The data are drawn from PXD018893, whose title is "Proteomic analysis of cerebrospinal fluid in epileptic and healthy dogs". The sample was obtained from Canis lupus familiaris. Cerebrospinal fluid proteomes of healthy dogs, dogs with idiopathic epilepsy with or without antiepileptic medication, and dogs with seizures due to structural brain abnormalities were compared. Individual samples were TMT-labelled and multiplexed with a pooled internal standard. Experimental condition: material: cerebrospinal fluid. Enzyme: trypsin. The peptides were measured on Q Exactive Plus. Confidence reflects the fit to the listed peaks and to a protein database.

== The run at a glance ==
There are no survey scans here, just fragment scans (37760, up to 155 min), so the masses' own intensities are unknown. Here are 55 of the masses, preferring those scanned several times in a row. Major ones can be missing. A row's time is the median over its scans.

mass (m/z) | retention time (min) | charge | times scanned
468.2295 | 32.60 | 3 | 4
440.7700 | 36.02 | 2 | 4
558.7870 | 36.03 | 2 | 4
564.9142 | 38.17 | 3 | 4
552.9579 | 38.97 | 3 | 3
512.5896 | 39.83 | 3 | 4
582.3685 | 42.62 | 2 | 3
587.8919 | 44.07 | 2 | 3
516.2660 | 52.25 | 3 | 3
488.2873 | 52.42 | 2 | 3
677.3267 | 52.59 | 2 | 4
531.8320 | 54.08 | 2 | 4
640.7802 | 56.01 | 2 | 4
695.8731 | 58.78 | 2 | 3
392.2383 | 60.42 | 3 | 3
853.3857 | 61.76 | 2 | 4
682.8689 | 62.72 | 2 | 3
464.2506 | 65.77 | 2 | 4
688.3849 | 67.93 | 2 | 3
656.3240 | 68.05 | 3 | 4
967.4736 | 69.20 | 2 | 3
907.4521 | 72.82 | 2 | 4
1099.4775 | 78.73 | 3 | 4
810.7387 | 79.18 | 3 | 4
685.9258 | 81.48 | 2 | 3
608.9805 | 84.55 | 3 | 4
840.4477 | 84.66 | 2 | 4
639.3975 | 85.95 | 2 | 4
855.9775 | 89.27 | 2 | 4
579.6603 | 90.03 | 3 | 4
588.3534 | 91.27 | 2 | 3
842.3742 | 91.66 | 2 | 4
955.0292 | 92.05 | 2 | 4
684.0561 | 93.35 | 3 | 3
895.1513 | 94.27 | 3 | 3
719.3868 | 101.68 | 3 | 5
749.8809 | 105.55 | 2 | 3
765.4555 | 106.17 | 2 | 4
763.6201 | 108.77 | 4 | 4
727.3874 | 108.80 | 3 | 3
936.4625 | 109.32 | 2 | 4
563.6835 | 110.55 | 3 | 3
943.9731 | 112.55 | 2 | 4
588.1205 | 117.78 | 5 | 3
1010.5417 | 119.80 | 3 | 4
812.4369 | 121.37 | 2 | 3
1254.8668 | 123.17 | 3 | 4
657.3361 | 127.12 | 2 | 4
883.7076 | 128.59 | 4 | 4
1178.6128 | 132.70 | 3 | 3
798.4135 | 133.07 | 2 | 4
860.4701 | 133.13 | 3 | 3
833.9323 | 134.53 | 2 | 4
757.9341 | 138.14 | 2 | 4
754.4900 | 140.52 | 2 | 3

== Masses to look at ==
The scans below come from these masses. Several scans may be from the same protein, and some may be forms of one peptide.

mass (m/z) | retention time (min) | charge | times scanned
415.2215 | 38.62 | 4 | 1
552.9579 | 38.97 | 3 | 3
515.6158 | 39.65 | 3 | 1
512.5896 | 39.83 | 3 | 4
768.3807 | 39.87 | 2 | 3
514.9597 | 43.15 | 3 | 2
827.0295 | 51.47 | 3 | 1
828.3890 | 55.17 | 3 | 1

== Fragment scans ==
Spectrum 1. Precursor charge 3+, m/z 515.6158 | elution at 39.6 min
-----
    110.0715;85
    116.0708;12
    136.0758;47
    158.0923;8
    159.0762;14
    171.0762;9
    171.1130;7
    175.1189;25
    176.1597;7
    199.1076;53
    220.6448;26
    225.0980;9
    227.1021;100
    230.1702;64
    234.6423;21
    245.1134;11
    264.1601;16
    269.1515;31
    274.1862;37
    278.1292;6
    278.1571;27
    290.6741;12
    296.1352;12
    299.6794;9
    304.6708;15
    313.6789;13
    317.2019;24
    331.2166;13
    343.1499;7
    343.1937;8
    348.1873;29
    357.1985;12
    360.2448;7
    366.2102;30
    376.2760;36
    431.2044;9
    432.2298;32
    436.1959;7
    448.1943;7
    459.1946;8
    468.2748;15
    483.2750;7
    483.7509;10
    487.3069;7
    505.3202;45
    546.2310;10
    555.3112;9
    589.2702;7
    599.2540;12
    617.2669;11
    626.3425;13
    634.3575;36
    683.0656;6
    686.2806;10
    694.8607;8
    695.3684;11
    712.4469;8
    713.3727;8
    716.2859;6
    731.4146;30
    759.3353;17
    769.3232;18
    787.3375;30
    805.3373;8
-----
Peaks accounted for: y1 (376.2760), y2 (505.3202), y3 (634.3575), y4 (731.4146), y4²⁺ (366.2102), b1 (331.2166), b2 (468.2748), b2²⁺ (234.6423), b3 (555.3112), b3²⁺ (278.1571), b4 (626.3425), b4²⁺ (313.6789), b5 (713.3727), b5²⁺ (357.1985), y2-H2O (487.3069), b3-H2O²⁺ (269.1515), b4-H2O²⁺ (304.6708), b5-H2O (695.3684), b5-H2O²⁺ (348.1873), HSA internal (296.1352), Imm-H (110.0715), whole tag (230.1702)
Candidate sequences:
#1 [+229.1629]-THSASTPEEK[+229.1629]	firm, 99%
Protein: Secretogranin-1 (SHLD1, A0A8C0QEE4)

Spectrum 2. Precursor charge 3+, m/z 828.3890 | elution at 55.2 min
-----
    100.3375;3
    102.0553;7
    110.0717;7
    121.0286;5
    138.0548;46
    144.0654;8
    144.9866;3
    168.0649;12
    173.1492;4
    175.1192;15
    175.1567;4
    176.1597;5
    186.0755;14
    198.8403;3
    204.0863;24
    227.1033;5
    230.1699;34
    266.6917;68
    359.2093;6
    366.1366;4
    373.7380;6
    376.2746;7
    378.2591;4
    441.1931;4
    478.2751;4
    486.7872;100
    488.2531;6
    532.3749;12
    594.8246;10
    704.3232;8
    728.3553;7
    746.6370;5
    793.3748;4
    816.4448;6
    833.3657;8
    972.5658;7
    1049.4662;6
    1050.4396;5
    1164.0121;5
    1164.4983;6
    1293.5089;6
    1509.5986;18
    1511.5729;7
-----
Peaks accounted for: y1 (175.1192), y2 (532.3749), y2²⁺ (266.6917), y4²⁺ (373.7380), y6 (972.5658), y6²⁺ (486.7872), y8²⁺ (594.8246), b1 (359.2093), b2 (488.2531), b4 (704.3232), b5 (833.3657), b9 (1293.5089), b11 (1509.5986), y6-NH3²⁺ (478.2751), PE internal (227.1033), Imm-E (102.0553), whole tag (230.1699)
Candidate sequences:
#1 [+229.1629]-EESEESEEDTDPEVDK[+229.1629]R at M+2	firm, 99%
Protein: Secretogranin-1 (SHLD1, A0A8C0QEE4)

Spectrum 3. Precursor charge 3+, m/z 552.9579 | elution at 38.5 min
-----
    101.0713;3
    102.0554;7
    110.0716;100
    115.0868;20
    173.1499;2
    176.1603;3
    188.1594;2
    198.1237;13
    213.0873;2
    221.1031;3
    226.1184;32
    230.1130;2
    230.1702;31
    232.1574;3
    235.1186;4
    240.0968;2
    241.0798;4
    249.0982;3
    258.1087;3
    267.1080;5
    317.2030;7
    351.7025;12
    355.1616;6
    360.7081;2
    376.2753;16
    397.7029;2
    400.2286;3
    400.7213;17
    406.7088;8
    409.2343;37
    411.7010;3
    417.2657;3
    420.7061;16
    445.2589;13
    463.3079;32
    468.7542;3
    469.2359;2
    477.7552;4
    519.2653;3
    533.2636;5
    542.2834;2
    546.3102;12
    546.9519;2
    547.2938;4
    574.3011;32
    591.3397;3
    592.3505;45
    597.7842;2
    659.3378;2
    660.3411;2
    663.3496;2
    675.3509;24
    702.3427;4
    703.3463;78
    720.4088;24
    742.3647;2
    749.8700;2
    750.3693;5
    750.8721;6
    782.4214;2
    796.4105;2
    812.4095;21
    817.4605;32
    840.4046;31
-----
Peaks accounted for: y1 (376.2753), y2 (463.3079), y2²⁺ (232.1574), y3 (592.3505), y4 (720.4088), y4²⁺ (360.7081), y5 (817.4605), y5²⁺ (409.2343), y7²⁺ (542.2834), b1 (317.2030), b2 (445.2589), b3 (574.3011), b4 (703.3463), b5 (840.4046), b5²⁺ (420.7061), b6²⁺ (469.2359), b7²⁺ (533.2636), b8²⁺ (597.7842), y4-H2O²⁺ (351.7025), y5-H2O²⁺ (400.2286), y5-NH3²⁺ (400.7213), y6-H2O²⁺ (468.7542), b5-H2O²⁺ (411.7010), a2 (417.2657), a3 (546.3102), a4 (675.3509), a5 (812.4095), p-H2O³⁺ (546.9519), PQ-CO internal (198.1237), PQ internal (226.1184), QE-CO internal (230.1130), HP internal (235.1186), QE-H2O internal (240.0968), EH-H2O internal (249.0982), QE internal (258.1087), EH internal (267.1080), PQE internal (355.1616), Imm-Q (101.0713), Imm-E (102.0554), Imm-H (110.0716), whole tag (230.1702)
Candidate sequences:
#1 [+229.1629]-SQEEHPQESK[+229.1629]	firm, 99%
Protein: Secretogranin-1 (SHLD1, A0A8C0QEE4)

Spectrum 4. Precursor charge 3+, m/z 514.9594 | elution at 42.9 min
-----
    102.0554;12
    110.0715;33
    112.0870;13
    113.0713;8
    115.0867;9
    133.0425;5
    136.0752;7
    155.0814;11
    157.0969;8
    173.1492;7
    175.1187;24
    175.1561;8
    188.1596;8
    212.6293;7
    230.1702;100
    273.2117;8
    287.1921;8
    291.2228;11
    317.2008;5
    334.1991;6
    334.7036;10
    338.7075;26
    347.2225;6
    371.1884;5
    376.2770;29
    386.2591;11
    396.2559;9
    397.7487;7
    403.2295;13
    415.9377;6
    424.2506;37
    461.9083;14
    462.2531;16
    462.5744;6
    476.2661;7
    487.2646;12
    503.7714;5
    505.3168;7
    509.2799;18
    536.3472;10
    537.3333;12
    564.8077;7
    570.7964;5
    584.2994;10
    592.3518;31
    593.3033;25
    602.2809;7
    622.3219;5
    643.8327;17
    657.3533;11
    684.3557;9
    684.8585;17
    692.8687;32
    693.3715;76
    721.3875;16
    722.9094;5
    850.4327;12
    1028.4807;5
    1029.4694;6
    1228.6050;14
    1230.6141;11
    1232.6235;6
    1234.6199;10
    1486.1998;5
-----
Peaks accounted for: y1 (376.2770), y2 (505.3168), y3 (592.3518), y4 (721.3875), y5 (850.4327), y6²⁺ (503.7714), b1 (287.1921), b2 (424.2506), b2²⁺ (212.6293), b3 (537.3333), b4²⁺ (347.2225), b6²⁺ (476.2661), b8²⁺ (584.2994), b4-NH3²⁺ (338.7075), b5-NH3²⁺ (403.2295), a2 (396.2559), p-NH3³⁺ (509.2799), Imm-E (102.0554), Imm-H (110.0715), Imm-R-NH3 (112.0870), whole tag (230.1702)
Candidate sequences:
#1 [+229.1629]-GHLREESEK[+229.1629]	firm, 99%
Protein: Secretogranin-1 (SHLD1, A0A8C0QEE4)

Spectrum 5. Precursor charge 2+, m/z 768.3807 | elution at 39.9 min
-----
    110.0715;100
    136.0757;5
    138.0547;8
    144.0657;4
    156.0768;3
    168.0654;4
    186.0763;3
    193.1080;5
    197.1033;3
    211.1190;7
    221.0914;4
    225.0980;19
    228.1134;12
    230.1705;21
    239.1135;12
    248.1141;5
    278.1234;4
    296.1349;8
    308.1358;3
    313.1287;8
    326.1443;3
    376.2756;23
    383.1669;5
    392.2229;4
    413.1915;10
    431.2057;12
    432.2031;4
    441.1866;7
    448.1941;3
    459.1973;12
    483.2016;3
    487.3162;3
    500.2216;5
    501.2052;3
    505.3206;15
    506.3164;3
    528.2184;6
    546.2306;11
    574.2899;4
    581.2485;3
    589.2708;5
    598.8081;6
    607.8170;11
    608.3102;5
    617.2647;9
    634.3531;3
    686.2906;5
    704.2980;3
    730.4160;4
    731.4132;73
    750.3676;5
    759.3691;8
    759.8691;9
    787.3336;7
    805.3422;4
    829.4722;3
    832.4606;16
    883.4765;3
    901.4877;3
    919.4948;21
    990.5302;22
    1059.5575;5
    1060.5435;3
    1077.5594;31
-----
Compared with scan 1, this peptide measures about 9.08 Da lighter. Shared peaks include scan 1's y1, y2, y3 and y4. Shifted by that mass: scan 1's b2 to 459.1973 (b4 here), b3 to 546.2306 (b5 here), b4 to 617.2647 (b6 here), b5 to 704.2980 (b7 here).
Peaks accounted for: y1 (376.2756), y2 (505.3206), y3 (634.3531), y4 (731.4132), y5 (832.4606), y6 (919.4948), y7 (990.5302), y8 (1077.5594), y9²⁺ (607.8170), b2 (221.0914), b4 (459.1973), b5 (546.2306), b6 (617.2647), b7 (704.2980), b8 (805.3422), y6-H2O (901.4877), y8-H2O (1059.5575), y8-NH3 (1060.5435), y9-H2O²⁺ (598.8081), b4-H2O (441.1866), b5-H2O (528.2184), b7-H2O (686.2906), b8-H2O (787.3336), a4 (431.2057), a6 (589.2708), p-H2O²⁺ (759.3691), p-NH3²⁺ (759.8691), HS-CO internal (197.1033), TH-CO internal (211.1190), HS internal (225.0980), TH internal (239.1135), GTH-H2O internal (278.1234), GTH internal (296.1349), THS-H2O internal (308.1358), THS internal (326.1443), GTHS internal (383.1669), Imm-H (110.0715), Imm-Y (136.0757), whole tag (230.1705)
Candidate sequences:
#1 YGTHSASTPEEK[+229.1629]	firm, 99%
Protein: Secretogranin-1 (SHLD1, A0A8C0QEE4)

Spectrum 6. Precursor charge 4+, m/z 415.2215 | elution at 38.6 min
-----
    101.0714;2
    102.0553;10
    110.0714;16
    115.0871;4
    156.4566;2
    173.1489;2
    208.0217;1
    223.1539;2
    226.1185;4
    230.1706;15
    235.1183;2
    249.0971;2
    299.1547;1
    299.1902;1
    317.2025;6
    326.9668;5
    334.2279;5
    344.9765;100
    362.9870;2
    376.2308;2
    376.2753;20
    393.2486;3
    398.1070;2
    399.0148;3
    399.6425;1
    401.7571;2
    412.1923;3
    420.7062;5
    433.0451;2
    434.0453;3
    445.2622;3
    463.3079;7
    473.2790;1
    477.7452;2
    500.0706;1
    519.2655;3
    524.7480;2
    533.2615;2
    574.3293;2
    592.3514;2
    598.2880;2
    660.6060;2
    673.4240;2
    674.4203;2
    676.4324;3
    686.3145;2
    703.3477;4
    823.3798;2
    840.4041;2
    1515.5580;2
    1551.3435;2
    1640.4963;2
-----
Peaks accounted for: y1 (376.2753), y2 (463.3079), y3 (592.3514), b1 (317.2025), b2 (445.2622), b4 (703.3477), b5 (840.4041), b5²⁺ (420.7062), b7²⁺ (533.2615), y2-H2O²⁺ (223.1539), y8-NH3²⁺ (598.2880), b4-NH3 (686.3145), b5-NH3 (823.3798), b5-NH3²⁺ (412.1923), b7-NH3²⁺ (524.7480), Imm-Q (101.0714), Imm-E (102.0553), Imm-H (110.0714), whole tag (230.1706)
Candidate sequences:
#1 [+229.1629]-SQEEHPQESK[+229.1629] at M+1	firm, 99%
Protein: Secretogranin-1 (SHLD1, A0A8C0QEE4)

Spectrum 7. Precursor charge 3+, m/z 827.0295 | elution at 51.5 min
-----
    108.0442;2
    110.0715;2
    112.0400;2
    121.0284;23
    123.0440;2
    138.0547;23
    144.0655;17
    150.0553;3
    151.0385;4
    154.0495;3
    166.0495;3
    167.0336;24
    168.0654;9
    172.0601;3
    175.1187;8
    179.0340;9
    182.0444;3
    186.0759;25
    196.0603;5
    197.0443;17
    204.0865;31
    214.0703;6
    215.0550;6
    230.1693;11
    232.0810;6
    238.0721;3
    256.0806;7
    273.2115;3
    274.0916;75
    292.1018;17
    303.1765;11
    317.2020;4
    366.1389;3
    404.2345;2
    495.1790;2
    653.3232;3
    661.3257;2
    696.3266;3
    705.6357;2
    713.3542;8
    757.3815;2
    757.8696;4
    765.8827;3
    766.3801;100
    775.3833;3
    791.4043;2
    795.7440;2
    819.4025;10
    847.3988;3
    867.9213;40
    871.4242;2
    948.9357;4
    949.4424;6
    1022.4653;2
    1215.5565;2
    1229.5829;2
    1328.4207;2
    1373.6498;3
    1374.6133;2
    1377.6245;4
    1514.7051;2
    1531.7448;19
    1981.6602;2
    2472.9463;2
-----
Peaks accounted for: y1 (175.1187), y2 (303.1765), y6 (713.3542), y8 (871.4242), y11 (1215.5565), b1 (317.2020), b2 (404.2345), b6 (819.4025), b10 (1229.5829), y6-NH3 (696.3266), a6 (791.4043), oxonium HexNAc fragment (138.0547), oxonium HexNAc fragment (144.0655), oxonium HexNAc-2H2O (168.0654), oxonium HexNAc-H2O (186.0759), oxonium HexNAc (204.0865), oxonium NeuAc-H2O (274.0916), oxonium NeuAc (292.1018), oxonium HexHexNAc (366.1389), Y0²⁺ (766.3801), Y1²⁺ (867.9213), Y0 (1531.7448), whole tag (230.1693)
Candidate sequences:
#1 [+229.1629]-SSQEGTPPSEQR with O-linked sugar of composition HexNAc1Hex1NeuAc2 (+947.323 Da) (unlocalised)	good, 90%
Protein: Secretogranin-1 (SHLD1, A0A8C0QEE4)

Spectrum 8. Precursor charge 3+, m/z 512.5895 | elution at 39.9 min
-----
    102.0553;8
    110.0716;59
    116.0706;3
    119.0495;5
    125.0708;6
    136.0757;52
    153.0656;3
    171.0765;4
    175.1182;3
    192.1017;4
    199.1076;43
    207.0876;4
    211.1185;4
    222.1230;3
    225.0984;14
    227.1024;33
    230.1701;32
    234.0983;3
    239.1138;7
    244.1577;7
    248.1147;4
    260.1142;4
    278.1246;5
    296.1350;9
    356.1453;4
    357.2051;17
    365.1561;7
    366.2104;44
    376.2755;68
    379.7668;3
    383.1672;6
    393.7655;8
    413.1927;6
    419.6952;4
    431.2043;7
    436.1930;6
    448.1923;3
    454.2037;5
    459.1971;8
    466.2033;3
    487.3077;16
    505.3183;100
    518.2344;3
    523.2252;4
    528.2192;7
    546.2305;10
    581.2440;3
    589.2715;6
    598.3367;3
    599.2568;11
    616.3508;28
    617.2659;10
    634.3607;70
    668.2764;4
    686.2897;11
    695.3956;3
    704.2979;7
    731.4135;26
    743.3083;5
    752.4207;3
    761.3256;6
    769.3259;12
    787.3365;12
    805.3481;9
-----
Same neutral mass as scan 5, in a different charge state and at about the same time. The peaks in common include that scan's b5, b6, b7, b8, y1, y2, y3 and y4.
Peaks accounted for: y1 (376.2755), y2 (505.3183), y3 (634.3607), y4 (731.4135), y4²⁺ (366.2104), b4 (459.1971), b5 (546.2305), b6 (617.2659), b7 (704.2979), b8 (805.3481), y2-H2O (487.3077), y2-H2O²⁺ (244.1577), y3-H2O (616.3508), y4-H2O²⁺ (357.2051), b5-H2O (528.2192), b6-H2O (599.2568), b7-H2O (686.2897), b8-H2O (787.3365), a4 (431.2043), a5 (518.2344), a6 (589.2715), TP internal (199.1076), HS-H2O internal (207.0876), TH-CO internal (211.1185), HS internal (225.0984), PE internal (227.1024), TH internal (239.1138), GTH-H2O internal (278.1246), GTH internal (296.1350), PEE internal (356.1453), GTHS internal (383.1672), Imm-E (102.0553), Imm-H (110.0716), Imm-Y (136.0757), whole tag (230.1701)
Candidate sequences:
#1 YGTHSASTPEEK[+229.1629]	firm, 99%
Protein: Secretogranin-1 (SHLD1, A0A8C0QEE4)

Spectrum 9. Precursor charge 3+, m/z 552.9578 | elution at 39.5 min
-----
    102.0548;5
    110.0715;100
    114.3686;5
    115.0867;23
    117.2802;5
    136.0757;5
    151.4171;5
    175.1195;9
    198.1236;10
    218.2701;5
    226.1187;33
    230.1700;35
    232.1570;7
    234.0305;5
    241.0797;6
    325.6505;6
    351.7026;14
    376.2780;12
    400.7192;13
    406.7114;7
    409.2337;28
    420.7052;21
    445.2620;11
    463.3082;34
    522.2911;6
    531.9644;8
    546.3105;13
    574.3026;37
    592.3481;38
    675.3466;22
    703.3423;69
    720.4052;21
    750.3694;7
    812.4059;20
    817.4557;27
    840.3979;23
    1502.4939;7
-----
The same precursor as scan 3. Shared peaks include scan 3's b5²⁺, y1, y2, y2²⁺, y3, y4, y5 and y5²⁺.
Peaks accounted for: y1 (376.2780), y2 (463.3082), y2²⁺ (232.1570), y3 (592.3481), y4 (720.4052), y5 (817.4557), y5²⁺ (409.2337), b2 (445.2620), b3 (574.3026), b4 (703.3423), b5 (840.3979), b5²⁺ (420.7052), y4-H2O²⁺ (351.7026), y5-NH3²⁺ (400.7192), a3 (546.3105), a4 (675.3466), a5 (812.4059), PQ-CO internal (198.1236), PQ internal (226.1187), Imm-E (102.0548), Imm-H (110.0715), whole tag (230.1700)
Candidate sequences:
#1 [+229.1629]-SQEEHPQESK[+229.1629]	firm, 99%
Protein: Secretogranin-1 (SHLD1, A0A8C0QEE4)

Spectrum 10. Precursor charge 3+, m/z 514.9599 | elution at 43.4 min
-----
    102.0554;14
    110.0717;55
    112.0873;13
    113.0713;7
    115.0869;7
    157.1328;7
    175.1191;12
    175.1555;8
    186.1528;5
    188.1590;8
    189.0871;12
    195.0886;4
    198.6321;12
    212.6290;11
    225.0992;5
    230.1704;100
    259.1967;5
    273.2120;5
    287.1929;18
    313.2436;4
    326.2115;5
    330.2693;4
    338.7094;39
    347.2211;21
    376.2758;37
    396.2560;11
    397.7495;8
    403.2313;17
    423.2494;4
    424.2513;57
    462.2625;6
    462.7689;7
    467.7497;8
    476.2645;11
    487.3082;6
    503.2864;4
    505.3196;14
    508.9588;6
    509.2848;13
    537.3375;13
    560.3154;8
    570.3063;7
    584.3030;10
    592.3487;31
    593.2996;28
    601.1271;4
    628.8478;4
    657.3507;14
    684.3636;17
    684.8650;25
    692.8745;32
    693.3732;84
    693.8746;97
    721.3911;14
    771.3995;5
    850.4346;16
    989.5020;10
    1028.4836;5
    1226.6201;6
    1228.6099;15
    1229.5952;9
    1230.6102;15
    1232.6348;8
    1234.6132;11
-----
Same precursor as scan 4. Shared peaks include that scan's b4²⁺, b6²⁺, b8²⁺, y1, y2, y3, y4 and y5.
Peaks accounted for: y1 (376.2758), y2 (505.3196), y3 (592.3487), y4 (721.3911), y5 (850.4346), y7²⁺ (560.3154), y8²⁺ (628.8478), b1 (287.1929), b2 (424.2513), b2²⁺ (212.6290), b3 (537.3375), b4²⁺ (347.2211), b6²⁺ (476.2645), b8²⁺ (584.3030), y2-H2O (487.3082), y6-NH3 (989.5020), b4-NH3²⁺ (338.7094), b5-NH3²⁺ (403.2313), b6-NH3²⁺ (467.7497), a1 (259.1967), a2 (396.2560), p-H2O³⁺ (508.9588), p-NH3³⁺ (509.2848), Imm-E (102.0554), Imm-H (110.0717), Imm-R-NH3 (112.0873), whole tag (230.1704)
Candidate sequences:
#1 [+229.1629]-GHLREESEK[+229.1629]	firm, 99%
Protein: Secretogranin-1 (SHLD1, A0A8C0QEE4)

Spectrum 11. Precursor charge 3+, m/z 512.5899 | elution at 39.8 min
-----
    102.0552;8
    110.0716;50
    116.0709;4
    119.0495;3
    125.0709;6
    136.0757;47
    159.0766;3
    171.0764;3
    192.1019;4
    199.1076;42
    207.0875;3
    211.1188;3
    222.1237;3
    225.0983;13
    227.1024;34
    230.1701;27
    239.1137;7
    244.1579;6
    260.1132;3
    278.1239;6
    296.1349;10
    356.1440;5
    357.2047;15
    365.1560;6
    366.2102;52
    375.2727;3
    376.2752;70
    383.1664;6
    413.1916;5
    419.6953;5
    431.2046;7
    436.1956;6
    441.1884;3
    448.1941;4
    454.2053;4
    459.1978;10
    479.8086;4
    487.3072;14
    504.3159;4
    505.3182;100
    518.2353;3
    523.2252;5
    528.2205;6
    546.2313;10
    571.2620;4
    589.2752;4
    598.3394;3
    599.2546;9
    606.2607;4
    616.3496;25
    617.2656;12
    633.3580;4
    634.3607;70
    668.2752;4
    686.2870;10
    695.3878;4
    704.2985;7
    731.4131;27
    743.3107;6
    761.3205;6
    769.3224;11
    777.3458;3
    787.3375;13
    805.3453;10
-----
The same neutral mass as scan 5, at another charge and at about the same time. The peaks in common include that scan's b5, b6, b7, b8, y1, y2, y3 and y4.
Peaks accounted for: y1 (376.2752), y2 (505.3182), y3 (634.3607), y4 (731.4131), y4²⁺ (366.2102), b4 (459.1978), b5 (546.2313), b6 (617.2656), b7 (704.2985), b8 (805.3453), y2-H2O (487.3072), y2-H2O²⁺ (244.1579), y3-H2O (616.3496), y4-H2O²⁺ (357.2047), b4-H2O (441.1884), b5-H2O (528.2205), b6-H2O (599.2546), b7-H2O (686.2870), b8-H2O (787.3375), a4 (431.2046), a5 (518.2353), a6 (589.2752), GT internal (159.0766), TP internal (199.1076), HS-H2O internal (207.0875), TH-CO internal (211.1188), HS internal (225.0983), PE internal (227.1024), TH internal (239.1137), GTH-H2O internal (278.1239), GTH internal (296.1349), PEE internal (356.1440), GTHS internal (383.1664), Imm-E (102.0552), Imm-H (110.0716), Imm-Y (136.0757), whole tag (230.1701)
Candidate sequences:
#1 YGTHSASTPEEK[+229.1629]	firm, 99%
Protein: Secretogranin-1 (SHLD1, A0A8C0QEE4)

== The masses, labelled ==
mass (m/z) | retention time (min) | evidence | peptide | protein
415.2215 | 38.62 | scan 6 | [+229.1629]-SQEEHPQESK[+229.1629] at M+1 | SHLD1
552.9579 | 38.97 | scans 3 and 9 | [+229.1629]-SQEEHPQESK[+229.1629] | SHLD1
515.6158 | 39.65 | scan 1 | [+229.1629]-THSASTPEEK[+229.1629] | SHLD1
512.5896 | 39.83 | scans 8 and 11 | YGTHSASTPEEK[+229.1629] | SHLD1
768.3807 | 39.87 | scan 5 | YGTHSASTPEEK[+229.1629] | SHLD1
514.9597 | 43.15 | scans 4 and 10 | [+229.1629]-GHLREESEK[+229.1629] | SHLD1
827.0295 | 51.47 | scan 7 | [+229.1629]-SSQEGTPPSEQR with O-linked sugar of composition HexNAc1Hex1NeuAc2 (+947.323 Da); the site is not settled | SHLD1
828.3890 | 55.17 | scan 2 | [+229.1629]-EESEESEEDTDPEVDK[+229.1629]R at M+2 | SHLD1

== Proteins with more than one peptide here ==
- Scans 1, 2, 3, 4, 5, 6, 7, 8, 9, 10 and 11: 6 peptides of Secretogranin-1 (SHLD1, A0A8C0QEE4). These scans cover residues 339-350, 367-376, 383-399 and 415-435 of its 796 residues.